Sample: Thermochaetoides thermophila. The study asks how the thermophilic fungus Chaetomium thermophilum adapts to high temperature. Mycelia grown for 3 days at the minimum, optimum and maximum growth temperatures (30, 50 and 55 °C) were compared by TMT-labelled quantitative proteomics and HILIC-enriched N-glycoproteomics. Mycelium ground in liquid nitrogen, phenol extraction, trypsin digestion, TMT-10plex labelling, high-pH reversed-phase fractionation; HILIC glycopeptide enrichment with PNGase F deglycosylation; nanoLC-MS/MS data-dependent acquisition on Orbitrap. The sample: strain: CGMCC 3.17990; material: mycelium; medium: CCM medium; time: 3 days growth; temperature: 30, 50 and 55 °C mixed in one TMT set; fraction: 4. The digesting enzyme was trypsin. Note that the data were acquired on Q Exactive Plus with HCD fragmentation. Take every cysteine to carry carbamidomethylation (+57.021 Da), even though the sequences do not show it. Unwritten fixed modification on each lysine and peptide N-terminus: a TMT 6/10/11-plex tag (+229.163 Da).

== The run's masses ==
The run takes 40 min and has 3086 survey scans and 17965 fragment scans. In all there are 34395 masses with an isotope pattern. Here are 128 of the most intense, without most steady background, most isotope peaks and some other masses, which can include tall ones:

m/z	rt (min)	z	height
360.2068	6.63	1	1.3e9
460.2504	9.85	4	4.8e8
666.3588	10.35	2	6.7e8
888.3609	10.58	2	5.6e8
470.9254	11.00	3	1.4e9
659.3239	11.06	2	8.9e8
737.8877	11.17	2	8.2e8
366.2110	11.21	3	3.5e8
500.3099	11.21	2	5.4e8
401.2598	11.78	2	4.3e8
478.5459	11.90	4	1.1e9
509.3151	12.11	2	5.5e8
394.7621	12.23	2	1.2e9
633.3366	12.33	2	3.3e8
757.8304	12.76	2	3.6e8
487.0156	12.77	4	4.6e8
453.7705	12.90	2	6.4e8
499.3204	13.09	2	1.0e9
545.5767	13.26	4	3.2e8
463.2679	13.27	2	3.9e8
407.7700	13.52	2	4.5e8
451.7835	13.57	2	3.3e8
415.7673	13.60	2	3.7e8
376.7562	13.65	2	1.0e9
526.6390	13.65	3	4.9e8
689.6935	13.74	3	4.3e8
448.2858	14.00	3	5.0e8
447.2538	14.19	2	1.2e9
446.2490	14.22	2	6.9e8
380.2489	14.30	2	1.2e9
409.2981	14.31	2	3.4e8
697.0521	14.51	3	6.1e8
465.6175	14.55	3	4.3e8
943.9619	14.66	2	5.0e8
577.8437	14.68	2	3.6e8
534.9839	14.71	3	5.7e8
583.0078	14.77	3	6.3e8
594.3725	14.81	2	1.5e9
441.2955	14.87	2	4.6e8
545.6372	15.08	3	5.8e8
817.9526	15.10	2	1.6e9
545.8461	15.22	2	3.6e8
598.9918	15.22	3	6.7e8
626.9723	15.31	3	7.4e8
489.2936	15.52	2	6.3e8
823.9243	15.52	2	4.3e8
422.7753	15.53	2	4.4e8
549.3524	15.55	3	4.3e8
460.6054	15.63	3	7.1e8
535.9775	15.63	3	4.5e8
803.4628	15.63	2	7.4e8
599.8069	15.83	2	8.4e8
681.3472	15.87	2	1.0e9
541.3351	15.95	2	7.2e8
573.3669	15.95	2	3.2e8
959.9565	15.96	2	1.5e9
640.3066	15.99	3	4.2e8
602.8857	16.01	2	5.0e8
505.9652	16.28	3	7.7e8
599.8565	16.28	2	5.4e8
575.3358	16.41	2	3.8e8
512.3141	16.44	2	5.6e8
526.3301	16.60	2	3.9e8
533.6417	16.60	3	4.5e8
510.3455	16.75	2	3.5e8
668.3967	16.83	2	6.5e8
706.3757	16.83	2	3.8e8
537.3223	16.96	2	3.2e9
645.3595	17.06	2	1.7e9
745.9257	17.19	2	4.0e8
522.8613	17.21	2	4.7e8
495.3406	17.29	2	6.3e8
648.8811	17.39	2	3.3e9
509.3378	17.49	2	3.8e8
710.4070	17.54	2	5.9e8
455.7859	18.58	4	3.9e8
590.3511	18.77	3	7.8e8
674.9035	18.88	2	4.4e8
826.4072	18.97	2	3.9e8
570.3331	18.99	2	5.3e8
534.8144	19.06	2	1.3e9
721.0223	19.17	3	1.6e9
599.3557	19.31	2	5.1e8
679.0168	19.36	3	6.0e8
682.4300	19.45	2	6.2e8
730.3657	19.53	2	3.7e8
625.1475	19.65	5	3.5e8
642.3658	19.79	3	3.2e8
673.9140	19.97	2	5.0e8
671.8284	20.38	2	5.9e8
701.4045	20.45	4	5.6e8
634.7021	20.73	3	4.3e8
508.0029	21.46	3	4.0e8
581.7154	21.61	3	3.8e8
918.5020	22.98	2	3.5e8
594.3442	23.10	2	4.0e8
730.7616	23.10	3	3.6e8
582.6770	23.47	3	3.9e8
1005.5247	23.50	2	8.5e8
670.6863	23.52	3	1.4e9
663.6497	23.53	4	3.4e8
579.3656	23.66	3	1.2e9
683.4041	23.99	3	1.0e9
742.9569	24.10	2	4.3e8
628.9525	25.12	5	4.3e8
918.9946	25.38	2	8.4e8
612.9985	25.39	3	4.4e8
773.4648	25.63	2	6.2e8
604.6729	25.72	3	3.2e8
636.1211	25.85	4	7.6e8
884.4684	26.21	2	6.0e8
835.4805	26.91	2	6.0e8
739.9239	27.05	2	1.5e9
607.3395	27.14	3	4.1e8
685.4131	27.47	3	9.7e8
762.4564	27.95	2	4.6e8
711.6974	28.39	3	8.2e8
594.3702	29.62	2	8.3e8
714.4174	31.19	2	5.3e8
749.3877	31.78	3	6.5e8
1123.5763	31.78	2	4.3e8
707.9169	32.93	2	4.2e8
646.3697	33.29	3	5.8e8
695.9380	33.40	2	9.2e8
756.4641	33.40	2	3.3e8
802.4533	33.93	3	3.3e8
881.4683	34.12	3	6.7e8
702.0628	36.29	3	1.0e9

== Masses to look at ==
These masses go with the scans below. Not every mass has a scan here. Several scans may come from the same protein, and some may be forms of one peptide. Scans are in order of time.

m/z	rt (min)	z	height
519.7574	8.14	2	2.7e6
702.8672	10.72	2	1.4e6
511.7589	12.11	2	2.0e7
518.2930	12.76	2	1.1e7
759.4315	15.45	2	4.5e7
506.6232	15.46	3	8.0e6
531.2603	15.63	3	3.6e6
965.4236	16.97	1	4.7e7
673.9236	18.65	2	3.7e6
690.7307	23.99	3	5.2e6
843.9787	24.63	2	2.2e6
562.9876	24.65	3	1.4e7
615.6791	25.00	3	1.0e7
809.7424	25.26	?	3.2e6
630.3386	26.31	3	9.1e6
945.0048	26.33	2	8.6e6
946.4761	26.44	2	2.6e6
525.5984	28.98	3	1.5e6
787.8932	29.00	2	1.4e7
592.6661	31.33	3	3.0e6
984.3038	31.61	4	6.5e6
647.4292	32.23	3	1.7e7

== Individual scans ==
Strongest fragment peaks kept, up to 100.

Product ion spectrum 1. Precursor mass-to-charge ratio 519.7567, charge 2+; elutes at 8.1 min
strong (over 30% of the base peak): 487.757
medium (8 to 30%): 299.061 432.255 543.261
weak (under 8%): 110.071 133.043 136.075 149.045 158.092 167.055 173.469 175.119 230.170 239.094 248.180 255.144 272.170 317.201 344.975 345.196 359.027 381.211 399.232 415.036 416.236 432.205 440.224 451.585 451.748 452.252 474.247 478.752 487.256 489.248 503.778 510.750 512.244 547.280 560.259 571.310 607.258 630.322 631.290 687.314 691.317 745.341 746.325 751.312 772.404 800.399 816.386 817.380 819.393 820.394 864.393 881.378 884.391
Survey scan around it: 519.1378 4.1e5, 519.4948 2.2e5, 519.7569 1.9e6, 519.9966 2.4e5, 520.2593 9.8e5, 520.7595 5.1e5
Assignments: 175.119 (y1+), 432.255 (y4+), 547.280 (y5+), 345.196 (b1+), 607.258 (b3+), 751.312 (b5+), 864.393 (b6+), 158.092 (y1-NH3+), 630.322 (y6-CH4SO+), 543.261 (b3-CH4SO+), 687.314 (b5-CH4SO+), 800.399 (b6-CH4SO+), 317.201 (a1+), 487.757 (precursor-CH4SO++), 510.750 (precursor-H2O++), 230.170 (tag ion)
Potential peptides: {"DM[+15.9949]DSGLR": "99%"}
Protein: Putative VAMP-associated protein (CTHT_0063680, G0SEG6, Chaetomium thermophilum)

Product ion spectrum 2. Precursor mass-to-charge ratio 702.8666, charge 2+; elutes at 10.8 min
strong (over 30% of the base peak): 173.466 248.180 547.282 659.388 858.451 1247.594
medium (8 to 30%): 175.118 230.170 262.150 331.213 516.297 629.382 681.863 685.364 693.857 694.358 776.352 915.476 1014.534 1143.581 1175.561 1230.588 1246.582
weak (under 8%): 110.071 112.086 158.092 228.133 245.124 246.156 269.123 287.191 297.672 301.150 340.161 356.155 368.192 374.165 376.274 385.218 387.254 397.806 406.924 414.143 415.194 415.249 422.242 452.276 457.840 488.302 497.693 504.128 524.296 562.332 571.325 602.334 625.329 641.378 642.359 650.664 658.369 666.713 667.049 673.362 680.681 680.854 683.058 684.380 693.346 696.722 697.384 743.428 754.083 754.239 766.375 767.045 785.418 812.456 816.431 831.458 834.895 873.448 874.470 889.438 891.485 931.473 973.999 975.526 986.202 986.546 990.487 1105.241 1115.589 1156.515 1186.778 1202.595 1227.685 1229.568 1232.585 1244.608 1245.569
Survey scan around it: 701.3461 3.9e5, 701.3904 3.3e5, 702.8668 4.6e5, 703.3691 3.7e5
Assignments: 175.118 (y1+), 262.150 (y2+), 547.282 (y5+), 776.352 (y8+), 889.438 (y9+), 990.487 (y10+), 287.191 (b1+), 415.249 (b2+), 516.297 (b3+), 629.382 (b4+), 743.428 (b6+), 858.451 (b7+), 915.476 (b8+), 1014.534 (b9+), 1143.581 (b10+), 158.092 (y1-NH3+), 245.124 (y2-NH3+), 374.165 (y3-NH3+), 387.254 (a2+), 488.302 (a3+), 986.546 (a9+), 1115.589 (a10+), 693.857 (precursor-H2O++), 694.358 (precursor-NH3++), 228.133 (int(LGG)), 112.086 (imm(R-NH3)), 230.170 (tag ion)
Potential peptides: {"GQTLGGDGVESR": "99%"}
Protein: UBX domain-containing protein (CTHT_0069140, G0SH90, Chaetomium thermophilum)

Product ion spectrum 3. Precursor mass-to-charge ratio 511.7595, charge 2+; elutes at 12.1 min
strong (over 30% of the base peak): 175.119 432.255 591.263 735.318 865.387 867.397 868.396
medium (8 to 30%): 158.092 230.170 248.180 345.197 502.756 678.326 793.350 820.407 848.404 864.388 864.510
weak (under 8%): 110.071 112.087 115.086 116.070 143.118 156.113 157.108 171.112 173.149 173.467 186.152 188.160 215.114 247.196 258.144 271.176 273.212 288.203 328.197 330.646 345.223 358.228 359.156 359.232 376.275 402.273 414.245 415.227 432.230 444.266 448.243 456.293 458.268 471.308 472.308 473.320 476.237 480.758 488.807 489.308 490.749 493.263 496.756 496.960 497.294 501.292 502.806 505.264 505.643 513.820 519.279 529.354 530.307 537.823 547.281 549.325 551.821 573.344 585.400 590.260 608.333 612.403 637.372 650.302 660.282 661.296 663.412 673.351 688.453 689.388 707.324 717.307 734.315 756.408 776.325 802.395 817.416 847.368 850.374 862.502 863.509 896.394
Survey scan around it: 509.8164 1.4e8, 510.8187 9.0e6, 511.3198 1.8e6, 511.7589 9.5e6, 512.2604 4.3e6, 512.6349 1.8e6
Relative to scan 1, this peptide measures about 15.99 Da lighter. Shared peaks include that scan's b1+, y1+, y4+ and y5+. Moved by the same mass: that scan's b3+ to 591.263, b5+ to 735.318, b6+ to 848.404.
Assignments: 175.119 (y1+), 288.203 (y2+), 345.223 (y3+), 432.255 (y4+), 547.281 (y5+), 678.326 (y6+), 345.197 (b1+), 476.237 (b2+), 591.263 (b3+), 735.318 (b5+), 848.404 (b6+), 157.108 (y1-H2O+), 158.092 (y1-NH3+), 271.176 (y2-NH3+), 328.197 (y3-NH3+), 414.245 (y4-H2O+), 415.227 (y4-NH3+), 661.296 (y6-NH3+), 660.282 (b4-H2O+), 717.307 (b5-H2O+), 448.243 (a2+), 707.324 (a5+), 820.407 (a6+), 502.756 (precursor-H2O++), 143.118 (int(GL-CO)), 171.112 (int(GL)), 258.144 (int(SGL)), 112.087 (imm(R-NH3)), 230.170 (tag ion)
Potential peptides: {"DMDSGLR": "99%"}
Protein: Putative VAMP-associated protein (CTHT_0063680, G0SEG6, Chaetomium thermophilum)

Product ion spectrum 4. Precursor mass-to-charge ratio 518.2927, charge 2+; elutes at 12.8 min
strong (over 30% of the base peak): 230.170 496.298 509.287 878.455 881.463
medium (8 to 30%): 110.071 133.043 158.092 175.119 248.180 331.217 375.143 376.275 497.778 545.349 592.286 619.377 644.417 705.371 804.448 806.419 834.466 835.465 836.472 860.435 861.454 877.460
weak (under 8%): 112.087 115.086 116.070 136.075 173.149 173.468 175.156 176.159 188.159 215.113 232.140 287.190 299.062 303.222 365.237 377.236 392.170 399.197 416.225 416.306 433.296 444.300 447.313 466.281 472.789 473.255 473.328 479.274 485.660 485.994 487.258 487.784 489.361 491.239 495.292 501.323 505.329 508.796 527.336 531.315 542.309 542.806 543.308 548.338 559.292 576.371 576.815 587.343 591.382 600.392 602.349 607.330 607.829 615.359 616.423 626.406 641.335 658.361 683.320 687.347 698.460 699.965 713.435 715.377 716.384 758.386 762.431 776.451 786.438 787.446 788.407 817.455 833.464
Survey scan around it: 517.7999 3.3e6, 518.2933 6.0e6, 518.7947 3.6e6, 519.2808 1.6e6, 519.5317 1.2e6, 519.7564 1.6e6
Assignments: 175.119 (y1+), 232.140 (y2+), 392.170 (y3+), 491.239 (y4+), 592.286 (y5+), 705.371 (y6+), 331.217 (b1+), 444.300 (b2+), 545.349 (b3+), 644.417 (b4+), 804.448 (b5+), 158.092 (y1-NH3+), 215.113 (y2-NH3+), 375.143 (y3-NH3+), 527.336 (b3-H2O+), 626.406 (b4-H2O+), 786.438 (b5-H2O+), 303.222 (a1+), 416.306 (a2+), 616.423 (a4+), 776.451 (a5+), 509.287 (precursor-H2O++), 112.087 (imm(R-NH3)), 133.043 (imm(C(cam))), 230.170 (tag ion)
Potential peptides: {"TLTVCGR": "99%"}
Protein: Transcription factor BYE1 (CTHT_0064100, G0SEK8, Chaetomium thermophilum)

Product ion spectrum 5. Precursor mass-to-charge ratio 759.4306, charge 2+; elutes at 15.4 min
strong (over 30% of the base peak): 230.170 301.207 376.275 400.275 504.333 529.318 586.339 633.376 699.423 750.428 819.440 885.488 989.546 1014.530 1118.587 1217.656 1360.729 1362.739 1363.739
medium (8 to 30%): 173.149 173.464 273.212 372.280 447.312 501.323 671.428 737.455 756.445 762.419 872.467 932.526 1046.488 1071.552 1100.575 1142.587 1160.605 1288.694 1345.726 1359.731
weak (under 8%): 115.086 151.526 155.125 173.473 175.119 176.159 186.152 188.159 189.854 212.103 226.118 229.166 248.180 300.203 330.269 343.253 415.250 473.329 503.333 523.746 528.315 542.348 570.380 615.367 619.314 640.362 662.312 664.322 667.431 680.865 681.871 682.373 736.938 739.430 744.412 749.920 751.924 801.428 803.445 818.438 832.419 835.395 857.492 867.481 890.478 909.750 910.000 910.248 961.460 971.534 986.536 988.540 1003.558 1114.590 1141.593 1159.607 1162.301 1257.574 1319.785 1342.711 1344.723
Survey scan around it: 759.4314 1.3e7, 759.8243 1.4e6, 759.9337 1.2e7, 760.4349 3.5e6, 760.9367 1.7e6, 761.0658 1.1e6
Assignments: 376.275 (y1+), 447.312 (y2+), 504.333 (y3+), 633.376 (y4+), 762.419 (y5+), 819.440 (y6+), 932.526 (y7+), 989.546 (y8+), 1118.587 (y9+), 1217.656 (y10+), 301.207 (b1+), 400.275 (b2+), 529.318 (b3+), 586.339 (b4+), 699.423 (b5+), 756.445 (b6+), 885.488 (b7+), 1014.530 (b8+), 1071.552 (b9+), 1142.587 (b10+), 615.367 (y4-H2O+), 744.412 (y5-H2O+), 801.428 (y6-H2O+), 971.534 (y8-H2O+), 1100.575 (y9-H2O+), 867.481 (b7-H2O+), 273.212 (a1+), 372.280 (a2+), 501.323 (a3+), 671.428 (a5+), 857.492 (a7+), 986.536 (a8+), 1114.590 (a10+), 750.428 (precursor-H2O++), 230.170 (tag ion)
Potential peptides: {"AVEGIGEEGAK": "99%"}
Protein: Phosphotransferase (CTHT_0014980, G0S1V6, Chaetomium thermophilum)

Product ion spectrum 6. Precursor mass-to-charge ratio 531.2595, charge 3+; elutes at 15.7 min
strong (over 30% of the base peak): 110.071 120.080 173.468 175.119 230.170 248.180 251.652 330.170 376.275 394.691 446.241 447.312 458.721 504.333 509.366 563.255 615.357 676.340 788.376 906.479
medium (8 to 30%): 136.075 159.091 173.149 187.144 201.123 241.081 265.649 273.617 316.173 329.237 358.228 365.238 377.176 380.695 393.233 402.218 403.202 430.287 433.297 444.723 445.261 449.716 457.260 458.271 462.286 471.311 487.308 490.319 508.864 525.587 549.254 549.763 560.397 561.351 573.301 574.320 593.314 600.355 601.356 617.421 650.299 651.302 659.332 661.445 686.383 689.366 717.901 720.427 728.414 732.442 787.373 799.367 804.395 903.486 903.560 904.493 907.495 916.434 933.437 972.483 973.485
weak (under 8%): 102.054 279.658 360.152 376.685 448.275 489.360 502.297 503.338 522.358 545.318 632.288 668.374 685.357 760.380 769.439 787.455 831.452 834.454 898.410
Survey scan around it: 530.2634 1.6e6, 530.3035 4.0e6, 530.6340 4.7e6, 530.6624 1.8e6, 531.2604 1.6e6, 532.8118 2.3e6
Assignments: 175.119 (y1+), 377.176 (y3+), 563.255 (y4+), 676.340 (y5+), 804.395 (y6+), 933.437 (y7+), 393.233 (b1+), 265.649 (b2++), 659.332 (b3+), 330.170 (b3++), 788.376 (b4+), 394.691 (b4++), 916.434 (b5+), 458.721 (b5++), 360.152 (y3-NH3+), 273.617 (y4-NH3++), 787.373 (y6-NH3+), 449.716 (b5-H2O++), 365.238 (a1+), 502.297 (a2+), 760.380 (a4+), 525.587 (precursor-NH3+++), 102.054 (imm(E)), 110.071 (imm(H)), 136.075 (imm(Y)), 159.091 (imm(W)), 230.170 (tag ion)
Potential peptides: {"YHEEQIWSDR": "99%"}
Protein: Sensitive to high expression protein 9, mitochondrial (CTHT_0037090, G0S7P7, Chaetomium thermophilum)

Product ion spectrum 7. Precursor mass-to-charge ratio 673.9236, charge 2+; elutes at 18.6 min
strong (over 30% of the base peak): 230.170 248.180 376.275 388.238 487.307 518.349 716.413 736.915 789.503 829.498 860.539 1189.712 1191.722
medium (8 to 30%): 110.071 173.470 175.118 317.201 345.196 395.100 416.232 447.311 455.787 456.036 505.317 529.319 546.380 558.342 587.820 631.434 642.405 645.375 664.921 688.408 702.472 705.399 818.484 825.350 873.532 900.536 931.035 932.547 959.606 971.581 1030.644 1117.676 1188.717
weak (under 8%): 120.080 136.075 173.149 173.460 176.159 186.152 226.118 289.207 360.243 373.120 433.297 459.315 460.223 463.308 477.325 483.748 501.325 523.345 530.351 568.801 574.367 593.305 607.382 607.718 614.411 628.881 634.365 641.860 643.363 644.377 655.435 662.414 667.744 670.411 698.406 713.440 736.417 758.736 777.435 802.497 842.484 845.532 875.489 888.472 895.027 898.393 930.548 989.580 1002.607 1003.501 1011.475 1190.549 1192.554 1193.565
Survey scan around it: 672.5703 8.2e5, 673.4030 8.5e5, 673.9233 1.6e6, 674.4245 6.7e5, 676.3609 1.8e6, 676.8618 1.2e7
Assignments: 376.275 (y1+), 447.311 (y2+), 518.349 (y3+), 631.434 (y4+), 702.472 (y5+), 789.503 (y6+), 860.539 (y7+), 959.606 (y8+), 1030.644 (y9+), 317.201 (b1+), 388.238 (b2+), 487.307 (b3+), 558.342 (b4+), 645.375 (b5+), 716.413 (b6+), 829.498 (b7+), 900.536 (b8+), 501.325 (y3-NH3+), 614.411 (y4-NH3+), 698.406 (b6-H2O+), 289.207 (a1+), 360.243 (a2+), 459.315 (a3+), 530.351 (a4+), 664.921 (precursor-H2O++), 230.170 (tag ion)
Potential peptides: {"SAVASAIAAK": "99%"}
Protein: Protein kinase domain-containing protein (CTHT_0062760, G0SE77, Chaetomium thermophilum)

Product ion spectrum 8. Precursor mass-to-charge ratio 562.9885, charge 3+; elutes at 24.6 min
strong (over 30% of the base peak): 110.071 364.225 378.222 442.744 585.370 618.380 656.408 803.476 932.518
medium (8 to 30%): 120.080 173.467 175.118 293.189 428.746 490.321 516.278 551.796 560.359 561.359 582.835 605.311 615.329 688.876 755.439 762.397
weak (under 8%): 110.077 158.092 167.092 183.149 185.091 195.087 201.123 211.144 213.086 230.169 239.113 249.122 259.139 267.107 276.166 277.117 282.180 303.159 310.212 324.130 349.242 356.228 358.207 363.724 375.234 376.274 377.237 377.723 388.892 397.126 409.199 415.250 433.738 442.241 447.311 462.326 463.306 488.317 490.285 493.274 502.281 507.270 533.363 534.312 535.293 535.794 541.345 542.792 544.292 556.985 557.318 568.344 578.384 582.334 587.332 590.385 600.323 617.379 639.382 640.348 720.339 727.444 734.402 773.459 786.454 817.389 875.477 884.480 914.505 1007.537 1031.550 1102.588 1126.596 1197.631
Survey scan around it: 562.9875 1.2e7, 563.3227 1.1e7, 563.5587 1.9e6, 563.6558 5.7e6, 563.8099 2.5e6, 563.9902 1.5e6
Assignments: 175.118 (y1+), 276.166 (y2+), 375.234 (y3+), 488.317 (y4+), 585.370 (y5+), 293.189 (y5++), 656.408 (y6+), 803.476 (y7+), 932.518 (y8+), 535.293 (y9++), 1126.596 (y10+), 1197.631 (y11+), 377.237 (b1+), 490.321 (b2+), 561.359 (b3+), 618.380 (b4+), 755.439 (b5+), 378.222 (b5++), 884.480 (b6+), 442.744 (b6++), 1031.550 (b7+), 516.278 (b7++), 1102.588 (b8+), 551.796 (b8++), 600.323 (b9++), 158.092 (y1-NH3+), 259.139 (y2-NH3+), 358.207 (y3-NH3+), 568.344 (y5-NH3+), 639.382 (y6-NH3+), 786.454 (y7-NH3+), 914.505 (y8-H2O+), 433.738 (b6-H2O++), 507.270 (b7-H2O++), 542.792 (b8-H2O++), 349.242 (a1+), 462.326 (a2+), 533.363 (a3+), 590.385 (a4+), 727.444 (a5+), 556.985 (precursor-H2O+++), 557.318 (precursor-NH3+++), 167.092 (int(GH-CO)), 183.149 (int(PI-CO)), 195.087 (int(GH)), 201.123 (int(VT)), 211.144 (int(PI)), 239.113 (int(HE-CO)), 249.122 (int(EF-CO)), 267.107 (int(HE)), 277.117 (int(EF)), 282.180 (int(API)), 310.212 (int(PIV)), 324.130 (int(GHE)), 110.071 (imm(H)), 120.080 (imm(F)), 230.169 (tag ion), 535.794 (y9++ M+1)
Potential peptides: {"FLAGHEFAPIVTR": "99%"}
Protein: Phosphoglycolate phosphatase-like protein (CTHT_0051080, G0SDA5, Chaetomium thermophilum)

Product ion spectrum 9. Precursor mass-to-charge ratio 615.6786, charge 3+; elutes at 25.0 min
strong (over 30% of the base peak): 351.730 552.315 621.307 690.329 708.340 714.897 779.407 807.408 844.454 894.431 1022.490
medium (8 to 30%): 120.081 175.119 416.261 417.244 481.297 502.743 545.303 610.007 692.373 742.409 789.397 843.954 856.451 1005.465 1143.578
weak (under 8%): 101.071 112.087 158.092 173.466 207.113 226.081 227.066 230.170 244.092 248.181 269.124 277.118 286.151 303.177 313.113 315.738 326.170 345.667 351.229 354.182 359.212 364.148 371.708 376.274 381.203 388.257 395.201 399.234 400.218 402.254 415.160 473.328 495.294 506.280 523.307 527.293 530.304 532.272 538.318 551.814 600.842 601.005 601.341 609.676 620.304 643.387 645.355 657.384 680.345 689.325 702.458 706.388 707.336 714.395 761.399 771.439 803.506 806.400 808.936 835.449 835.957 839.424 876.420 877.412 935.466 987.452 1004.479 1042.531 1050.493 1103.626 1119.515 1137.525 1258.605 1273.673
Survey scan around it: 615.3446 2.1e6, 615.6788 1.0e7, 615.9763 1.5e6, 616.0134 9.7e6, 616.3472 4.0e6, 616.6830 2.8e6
Assignments: 175.119 (y1+), 417.244 (y3+), 532.272 (y4+), 645.355 (y5+), 742.409 (y6+), 371.708 (y6++), 856.451 (y7+), 1042.531 (y8+), 1143.578 (y9+), 1258.605 (y10+), 702.458 (b2+), 351.730 (b2++), 803.506 (b3+), 402.254 (b3++), 495.294 (b4++), 1103.626 (b5+), 552.315 (b5++), 600.842 (b6++), 657.384 (b7++), 714.897 (b8++), 771.439 (b9++), 835.957 (b10++), 158.092 (y1-NH3+), 286.151 (y2-H2O+), 399.234 (y3-H2O+), 400.218 (y3-NH3+), 839.424 (y7-NH3+), 706.388 (b8-NH3++), 609.676 (precursor-H2O+++), 610.007 (precursor-NH3+++), 326.170 (int(PLD)), 112.087 (imm(R-NH3)), 230.170 (tag ion)
Potential peptides: {"KDTWNPLDLER": "99%"}
Protein: Sensitive to high expression protein 9, mitochondrial (CTHT_0037090, G0S7P7, Chaetomium thermophilum)

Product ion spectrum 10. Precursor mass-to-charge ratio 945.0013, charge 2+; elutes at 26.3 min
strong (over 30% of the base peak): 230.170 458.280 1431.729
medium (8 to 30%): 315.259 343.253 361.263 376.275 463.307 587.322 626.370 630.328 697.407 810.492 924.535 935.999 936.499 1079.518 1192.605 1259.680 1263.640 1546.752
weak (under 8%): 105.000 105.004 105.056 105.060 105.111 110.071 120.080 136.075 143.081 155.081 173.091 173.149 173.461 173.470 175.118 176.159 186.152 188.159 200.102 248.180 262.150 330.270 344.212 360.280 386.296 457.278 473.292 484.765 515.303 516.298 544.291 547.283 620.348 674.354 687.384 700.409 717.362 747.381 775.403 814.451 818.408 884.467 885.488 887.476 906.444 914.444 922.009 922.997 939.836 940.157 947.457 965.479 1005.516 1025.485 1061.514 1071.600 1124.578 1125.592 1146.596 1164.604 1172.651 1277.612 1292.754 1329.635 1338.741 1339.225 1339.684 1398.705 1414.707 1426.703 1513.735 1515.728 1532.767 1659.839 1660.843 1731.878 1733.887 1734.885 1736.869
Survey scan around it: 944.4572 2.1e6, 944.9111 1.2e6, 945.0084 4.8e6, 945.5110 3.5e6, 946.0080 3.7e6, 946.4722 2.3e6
Assignments: 376.275 (y1+), 463.307 (y2+), 626.370 (y3+), 697.407 (y4+), 810.492 (y5+), 924.535 (y6+), 1071.600 (y7+), 1172.651 (y8+), 1259.680 (y9+), 1431.729 (y11+), 1546.752 (y12+), 343.253 (b1+), 458.280 (b2+), 515.303 (b3+), 630.328 (b4+), 717.362 (b5+), 818.408 (b6+), 965.479 (b7+), 1079.518 (b8+), 1192.605 (b9+), 1263.640 (b10+), 1426.703 (b11+), 1513.735 (b12+), 1414.707 (y11-NH3+), 947.457 (b7-H2O+), 1061.514 (b8-H2O+), 315.259 (a1+), 1164.604 (a9+), 1398.705 (a11+), 935.999 (precursor-H2O++), 936.499 (precursor-NH3++), 120.080 (imm(F)), 136.075 (imm(Y)), 230.170 (tag ion)
Potential peptides: {"LN[+0.9840]GDSTFNLAYSK": "99%"}
Protein: Phosphotransferase (CTHT_0014980, G0S1V6, Chaetomium thermophilum)

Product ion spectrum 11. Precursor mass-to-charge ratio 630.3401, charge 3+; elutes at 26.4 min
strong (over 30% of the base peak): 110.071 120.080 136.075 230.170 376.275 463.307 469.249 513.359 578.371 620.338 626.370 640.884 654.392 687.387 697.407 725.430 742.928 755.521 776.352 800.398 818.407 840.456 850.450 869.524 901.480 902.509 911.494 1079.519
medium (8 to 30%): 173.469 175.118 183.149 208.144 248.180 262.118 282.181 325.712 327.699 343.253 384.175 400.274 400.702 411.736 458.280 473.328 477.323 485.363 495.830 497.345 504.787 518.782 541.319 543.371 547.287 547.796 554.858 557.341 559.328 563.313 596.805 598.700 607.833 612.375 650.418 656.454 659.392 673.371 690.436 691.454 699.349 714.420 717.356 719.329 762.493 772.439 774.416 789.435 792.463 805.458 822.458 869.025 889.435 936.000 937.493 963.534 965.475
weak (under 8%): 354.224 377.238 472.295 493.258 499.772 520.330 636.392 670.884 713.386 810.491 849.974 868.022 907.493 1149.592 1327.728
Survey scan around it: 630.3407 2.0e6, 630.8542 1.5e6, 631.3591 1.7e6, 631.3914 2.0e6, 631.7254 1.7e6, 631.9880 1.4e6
Same neutral mass as scan 10, in a different charge state and at about the same time. The peaks in common include scan 10's b6+, b7+, b8+, y1+, y2+, y3+, y4+ and y5+.
Assignments: 376.275 (y1+), 463.307 (y2+), 626.370 (y3+), 697.407 (y4+), 810.491 (y5+), 343.253 (b1+), 458.280 (b2+), 717.356 (b5+), 818.407 (b6+), 965.475 (b7+), 1079.519 (b8+), 699.349 (b5-H2O+), 800.398 (b6-H2O+), 120.080 (imm(F)), 136.075 (imm(Y)), 230.170 (tag ion)
Potential peptides: {"LN[+0.9840]GDSTFNLAYSK": "99%"}
Protein: Phosphotransferase (CTHT_0014980, G0S1V6, Chaetomium thermophilum)

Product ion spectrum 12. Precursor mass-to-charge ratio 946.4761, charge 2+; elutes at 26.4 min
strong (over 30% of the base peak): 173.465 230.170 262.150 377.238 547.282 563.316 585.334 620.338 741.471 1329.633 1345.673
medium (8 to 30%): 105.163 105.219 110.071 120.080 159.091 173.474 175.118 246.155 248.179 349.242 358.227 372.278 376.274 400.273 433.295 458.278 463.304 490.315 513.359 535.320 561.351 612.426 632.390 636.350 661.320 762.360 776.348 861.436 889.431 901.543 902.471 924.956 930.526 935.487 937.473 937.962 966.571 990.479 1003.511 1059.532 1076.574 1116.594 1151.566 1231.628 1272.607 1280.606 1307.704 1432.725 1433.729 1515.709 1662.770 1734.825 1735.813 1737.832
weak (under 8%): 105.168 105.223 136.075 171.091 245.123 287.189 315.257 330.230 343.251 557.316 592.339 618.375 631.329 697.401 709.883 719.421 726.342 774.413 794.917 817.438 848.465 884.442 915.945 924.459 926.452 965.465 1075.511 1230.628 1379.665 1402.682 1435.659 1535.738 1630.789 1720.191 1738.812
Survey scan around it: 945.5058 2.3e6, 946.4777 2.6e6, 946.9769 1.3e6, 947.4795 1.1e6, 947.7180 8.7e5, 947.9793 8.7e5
Against scan 2, this peptide measures about 487.22 Da heavier. Recurring here: that scan's y1+, y2+, y5+, y8+, y9+ and y10+. Shifted by that mass: that scan's b1+ to 774.413 (b5+ here), b2+ to 902.471 (b6+ here), b3+ to 1003.511 (b7+ here), b4+ to 1116.594 (b8+ here), b6+ to 1230.628 (b10+ here).
Assignments: 175.118 (y1+), 262.150 (y2+), 547.282 (y5+), 776.348 (y8+), 889.431 (y9+), 990.479 (y10+), 1272.607 (y13+), 1329.633 (y14+), 1515.709 (y15+), 377.238 (b1+), 563.316 (b2+), 620.338 (b3+), 774.413 (b5+), 902.471 (b6+), 1003.511 (b7+), 1116.594 (b8+), 1230.628 (b10+), 1345.673 (b11+), 1402.682 (b12+), 1630.789 (b14+), 245.123 (y2-NH3+), 884.442 (b6-H2O+), 349.242 (a1+), 535.320 (a2+), 592.339 (a3+), 937.473 (precursor-H2O++), 937.962 (precursor-NH3++), 120.080 (imm(F)), 159.091 (imm(W)), 230.170 (tag ion), 1231.628 (b10+ M+1)
Potential peptides: {"FWGPGQTLGGDGVESR": "99%"}
Protein: UBX domain-containing protein (CTHT_0069140, G0SH90, Chaetomium thermophilum)
Another precursor seems to contribute: KNAEPDTGFSTFFSETGQGK, charge 3, m/z 945.83; its peaks: 376.274 (y1+), 433.295 (y2+), 561.351 (y3+), 618.375 (y4+), 719.421 (y5+), 848.465 (y6+), 901.543 (b4+)

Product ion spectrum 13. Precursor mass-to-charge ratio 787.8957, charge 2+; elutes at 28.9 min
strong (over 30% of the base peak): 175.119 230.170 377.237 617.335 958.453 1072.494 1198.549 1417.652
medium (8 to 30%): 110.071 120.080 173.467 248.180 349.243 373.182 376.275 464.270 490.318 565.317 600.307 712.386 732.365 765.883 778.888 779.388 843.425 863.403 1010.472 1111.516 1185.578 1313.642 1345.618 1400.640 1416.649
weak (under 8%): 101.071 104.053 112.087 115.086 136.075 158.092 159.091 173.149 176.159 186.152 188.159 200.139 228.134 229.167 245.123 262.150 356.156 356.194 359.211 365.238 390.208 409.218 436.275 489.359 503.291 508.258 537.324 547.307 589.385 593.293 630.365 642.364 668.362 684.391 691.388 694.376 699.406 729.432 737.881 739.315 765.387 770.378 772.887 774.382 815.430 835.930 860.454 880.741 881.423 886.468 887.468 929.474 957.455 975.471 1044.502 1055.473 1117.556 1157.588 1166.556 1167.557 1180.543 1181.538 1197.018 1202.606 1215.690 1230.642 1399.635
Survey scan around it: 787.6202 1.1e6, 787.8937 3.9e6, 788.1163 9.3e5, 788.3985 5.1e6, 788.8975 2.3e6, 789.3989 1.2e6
Assignments: 175.119 (y1+), 262.150 (y2+), 390.208 (y3+), 503.291 (y4+), 617.335 (y5+), 732.365 (y6+), 863.403 (y7+), 1010.472 (y8+), 1111.516 (y9+), 1198.549 (y10+), 377.237 (b1+), 464.270 (b2+), 565.317 (b3+), 712.386 (b4+), 843.425 (b5+), 958.453 (b6+), 1072.494 (b7+), 1185.578 (b8+), 1313.642 (b9+), 158.092 (y1-NH3+), 245.123 (y2-NH3+), 373.182 (y3-NH3+), 600.307 (y5-NH3+), 1180.543 (y10-H2O+), 547.307 (b3-H2O+), 694.376 (b4-H2O+), 1055.473 (b7-NH3+), 1167.557 (b8-H2O+), 349.243 (a1+), 436.275 (a2+), 537.324 (a3+), 684.391 (a4+), 815.430 (a5+), 1044.502 (a7+), 1157.588 (a8+), 778.888 (precursor-H2O++), 200.139 (int(NL-CO)), 228.134 (int(NL)), 356.194 (int(NLQ)), 101.071 (imm(Q)), 104.053 (imm(M)), 112.087 (imm(R-NH3)), 120.080 (imm(F)), 230.170 (tag ion), 779.388 (precursor-H2O++ M+1), 1181.538 (y10-H2O+ M+1)
Potential peptides: {"FSTFMDNLQSR": "99%"}
Protein: Sensitive to high expression protein 9, mitochondrial (CTHT_0037090, G0S7P7, Chaetomium thermophilum)

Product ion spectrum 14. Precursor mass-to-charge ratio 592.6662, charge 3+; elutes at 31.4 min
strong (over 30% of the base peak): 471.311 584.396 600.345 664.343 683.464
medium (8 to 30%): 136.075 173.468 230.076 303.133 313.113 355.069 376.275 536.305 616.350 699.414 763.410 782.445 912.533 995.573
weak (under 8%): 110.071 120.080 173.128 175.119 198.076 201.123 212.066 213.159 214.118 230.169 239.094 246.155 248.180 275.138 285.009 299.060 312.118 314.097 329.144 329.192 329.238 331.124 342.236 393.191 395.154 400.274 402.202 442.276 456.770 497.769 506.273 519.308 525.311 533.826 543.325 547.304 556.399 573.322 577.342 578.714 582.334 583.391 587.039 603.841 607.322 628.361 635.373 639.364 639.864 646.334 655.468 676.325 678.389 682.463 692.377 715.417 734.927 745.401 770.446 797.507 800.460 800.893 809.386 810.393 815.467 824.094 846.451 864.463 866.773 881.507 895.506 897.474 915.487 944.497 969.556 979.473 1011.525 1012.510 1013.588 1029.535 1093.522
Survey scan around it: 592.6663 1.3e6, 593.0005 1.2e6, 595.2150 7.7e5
Assignments: 175.119 (y1+), 246.155 (y2+), 393.191 (y3+), 506.273 (y4+), 607.322 (y5+), 664.343 (y6+), 763.410 (y7+), 864.463 (y8+), 1093.522 (y10+), 329.238 (b1+), 400.274 (b2+), 471.311 (b3+), 584.396 (b4+), 683.464 (b5+), 797.507 (b6+), 912.533 (b7+), 1013.588 (b8+), 329.192 (y3-CH4SO+), 442.276 (y4-CH4SO+), 543.325 (y5-CH4SO+), 600.345 (y6-CH4SO+), 646.334 (y6-H2O+), 699.414 (y7-CH4SO+), 745.401 (y7-H2O+), 800.460 (y8-CH4SO+), 846.451 (y8-H2O+), 915.487 (y9-CH4SO+), 1029.535 (y10-CH4SO+), 895.506 (b7-NH3+), 995.573 (b8-H2O+), 556.399 (a4+), 655.468 (a5+), 173.128 (int(TV-CO)), 201.123 (int(TV)), 213.159 (int(LV)), 214.118 (int(VN)), 230.076 (int(ND)), 313.113 (int(NDT-H2O)), 329.144 (int(VND)), 331.124 (int(NDT)), 230.169 (tag ion)
Potential peptides: {"VAALVNDTVGTLM[+15.9949]AR": "99%"}
Protein: Phosphotransferase (CTHT_0014980, G0S1V6, Chaetomium thermophilum)

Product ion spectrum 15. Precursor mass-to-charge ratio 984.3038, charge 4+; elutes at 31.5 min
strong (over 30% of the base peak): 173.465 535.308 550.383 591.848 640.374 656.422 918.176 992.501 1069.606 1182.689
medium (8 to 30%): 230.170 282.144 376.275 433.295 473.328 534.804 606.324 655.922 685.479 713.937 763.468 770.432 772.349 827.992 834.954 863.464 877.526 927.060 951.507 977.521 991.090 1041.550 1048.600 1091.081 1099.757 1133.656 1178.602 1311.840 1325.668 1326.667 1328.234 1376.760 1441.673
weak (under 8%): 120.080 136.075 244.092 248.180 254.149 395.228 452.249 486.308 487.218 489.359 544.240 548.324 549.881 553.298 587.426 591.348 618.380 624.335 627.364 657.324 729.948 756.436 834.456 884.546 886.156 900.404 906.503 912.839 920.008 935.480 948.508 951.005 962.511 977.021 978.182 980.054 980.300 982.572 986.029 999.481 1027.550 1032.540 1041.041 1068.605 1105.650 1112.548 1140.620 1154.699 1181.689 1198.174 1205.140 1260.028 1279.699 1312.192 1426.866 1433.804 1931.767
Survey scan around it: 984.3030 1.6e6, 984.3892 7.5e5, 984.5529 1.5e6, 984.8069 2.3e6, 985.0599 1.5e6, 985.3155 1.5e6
Assignments: 489.359 (y2+), 685.479 (y4+), 1099.757 (y6+), 550.383 (y6++), 1311.840 (y8+), 656.422 (y8++), 1426.866 (y9+), 713.937 (y9++), 763.468 (y10++), 827.992 (y11++), 877.526 (y12++), 927.060 (y13++), 618.380 (y13+++), 991.090 (y14++), 1048.600 (y15++), 1133.656 (y17++), 1198.174 (y18++), 1279.699 (y19++), 1328.234 (y20++), 1376.760 (y21++), 918.176 (y21+++), 587.426 (b1+), 1069.606 (b5+), 535.308 (b5++), 1182.689 (b6+), 591.848 (b6++), 640.374 (b7++), 770.432 (b9++), 834.954 (b10++), 863.464 (b11++), 920.008 (b12++), 977.521 (b13++), 1041.550 (b14++), 1091.081 (b15++), 1140.620 (b16++), 1205.140 (b17++), 1312.192 (b19++), 982.572 (y14-NH3++), 1032.540 (b14-H2O++), 1154.699 (a6+), 980.054 (precursor-NH3++++), 244.092 (int(DQ)), 487.218 (int(PPYE)), 544.240 (int(PPYEG)), 627.364 (int(PDGK)), 657.324 (int(PPYEGL)), 120.080 (imm(F)), 136.075 (imm(Y)), 230.170 (tag ion), 980.300 (precursor-NH3++++ M+1)
Potential peptides: {"KYGFDLPPYEGLDQVVEVDPDGKPVKL": "99%"}
Protein: NAD(P)H-hydrate epimerase (CTHT_0010540, G0S0M4, Chaetomium thermophilum)

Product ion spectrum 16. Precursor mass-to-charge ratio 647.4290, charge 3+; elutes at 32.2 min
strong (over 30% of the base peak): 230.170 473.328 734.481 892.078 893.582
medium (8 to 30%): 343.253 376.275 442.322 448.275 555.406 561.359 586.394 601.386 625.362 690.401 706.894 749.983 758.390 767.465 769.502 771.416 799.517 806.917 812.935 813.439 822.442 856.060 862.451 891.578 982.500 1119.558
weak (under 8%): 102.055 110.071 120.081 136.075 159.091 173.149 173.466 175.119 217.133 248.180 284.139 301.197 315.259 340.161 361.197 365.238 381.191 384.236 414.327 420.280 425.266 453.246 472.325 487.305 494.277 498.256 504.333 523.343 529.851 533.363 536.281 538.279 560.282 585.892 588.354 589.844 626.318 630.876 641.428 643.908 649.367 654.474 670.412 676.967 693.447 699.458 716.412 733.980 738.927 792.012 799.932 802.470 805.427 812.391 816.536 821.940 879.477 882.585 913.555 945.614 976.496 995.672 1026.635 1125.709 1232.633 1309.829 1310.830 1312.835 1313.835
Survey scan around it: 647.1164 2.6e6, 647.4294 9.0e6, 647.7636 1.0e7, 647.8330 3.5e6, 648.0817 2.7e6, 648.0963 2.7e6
Assignments: 376.275 (y1+), 473.328 (y2+), 588.354 (y3+), 945.614 (y4+), 529.851 (y5++), 586.394 (y6++), 643.908 (y7++), 693.447 (y8++), 749.983 (y9++), 799.517 (y10++), 343.253 (b1+), 442.322 (b2+), 555.406 (b3+), 654.474 (b4+), 769.502 (b5+), 882.585 (b6+), 995.672 (b7+), 676.967 (b8++), 734.481 (b9++), 315.259 (a1+), 414.327 (a2+), 641.428 (precursor-H2O+++), 699.458 (int(DLIK)), 230.170 (tag ion)
Potential peptides: {"LVLVDLIKDPK": "99%"}
Protein: Phosphotransferase (CTHT_0014980, G0S1V6, Chaetomium thermophilum)
Another precursor seems to contribute: AFIEDGNPPWLHGLWQHWR, charge 4, m/z 647.84; its peaks: 175.119 (y1+), 361.197 (y2+), 448.275 (b2+), 498.256 (y3+), 561.359 (b3+), 626.318 (y4+), 690.401 (b4+), 805.427 (b5+), 812.391 (y5+), 862.451 (b6+), 976.496 (b7+), 982.500 (y7+), 1119.558 (y8+)

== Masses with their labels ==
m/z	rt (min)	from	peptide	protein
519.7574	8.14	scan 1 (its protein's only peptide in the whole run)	DM[+15.9949]DSGLR	Putative VAMP-associated protein (G0SEG6) (rests on one peptide)
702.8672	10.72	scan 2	GQTLGGDGVESR	UBX domain-containing protein (G0SH90)
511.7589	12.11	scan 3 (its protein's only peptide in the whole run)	DMDSGLR	Putative VAMP-associated protein (G0SEG6) (rests on one peptide)
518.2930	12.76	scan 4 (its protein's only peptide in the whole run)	TLTVCGR	Transcription factor BYE1 (G0SEK8) (rests on one peptide)
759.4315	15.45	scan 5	AVEGIGEEGAK	Phosphotransferase (G0S1V6)
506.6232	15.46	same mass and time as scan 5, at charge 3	AVEGIGEEGAK	Phosphotransferase (G0S1V6)
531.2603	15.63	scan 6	YHEEQIWSDR	Sensitive to high expression protein 9, mitochondrial (G0S7P7)
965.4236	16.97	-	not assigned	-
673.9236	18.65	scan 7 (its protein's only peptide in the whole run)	SAVASAIAAK	Protein kinase domain-containing protein (G0SE77) (rests on one peptide)
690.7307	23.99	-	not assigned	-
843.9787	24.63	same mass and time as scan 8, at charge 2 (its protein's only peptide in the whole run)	FLAGHEFAPIVTR	Phosphoglycolate phosphatase-like protein (G0SDA5) (rests on one peptide)
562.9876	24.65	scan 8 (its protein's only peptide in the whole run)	FLAGHEFAPIVTR	Phosphoglycolate phosphatase-like protein (G0SDA5) (rests on one peptide)
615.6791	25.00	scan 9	KDTWNPLDLER	Sensitive to high expression protein 9, mitochondrial (G0S7P7)
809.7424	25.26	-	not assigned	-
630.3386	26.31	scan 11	LN[+0.9840]GDSTFNLAYSK	Phosphotransferase (G0S1V6)
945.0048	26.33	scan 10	LN[+0.9840]GDSTFNLAYSK	Phosphotransferase (G0S1V6)
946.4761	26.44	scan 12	FWGPGQTLGGDGVESR	UBX domain-containing protein (G0SH90)
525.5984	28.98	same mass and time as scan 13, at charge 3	FSTFMDNLQSR	Sensitive to high expression protein 9, mitochondrial (G0S7P7)
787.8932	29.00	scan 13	FSTFMDNLQSR	Sensitive to high expression protein 9, mitochondrial (G0S7P7)
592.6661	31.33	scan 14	VAALVNDTVGTLM[+15.9949]AR	Phosphotransferase (G0S1V6)
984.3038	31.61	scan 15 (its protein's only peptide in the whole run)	KYGFDLPPYEGLDQVVEVDPDGKPVKL	NAD(P)H-hydrate epimerase (G0S0M4) (rests on one peptide)
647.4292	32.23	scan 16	LVLVDLIKDPK	Phosphotransferase (G0S1V6)

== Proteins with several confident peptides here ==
- Scans 2 and 12: 2 peptides of UBX domain-containing protein (CTHT_0069140, G0SH90, Chaetomium thermophilum). These scans cover residues 142-157 of its 367 residues.
- Scans 5, 10, 11, 14 and 16: 4 peptides of Phosphotransferase (CTHT_0014980, G0S1V6, Chaetomium thermophilum). These scans cover residues 79-91, 203-217, 315-325 and 461-471 of its 547 residues.
- Scans 6, 9 and 13: 3 peptides of Sensitive to high expression protein 9, mitochondrial (CTHT_0037090, G0S7P7, Chaetomium thermophilum). These scans cover residues 205-215, 281-291 and 335-344 of its 543 residues.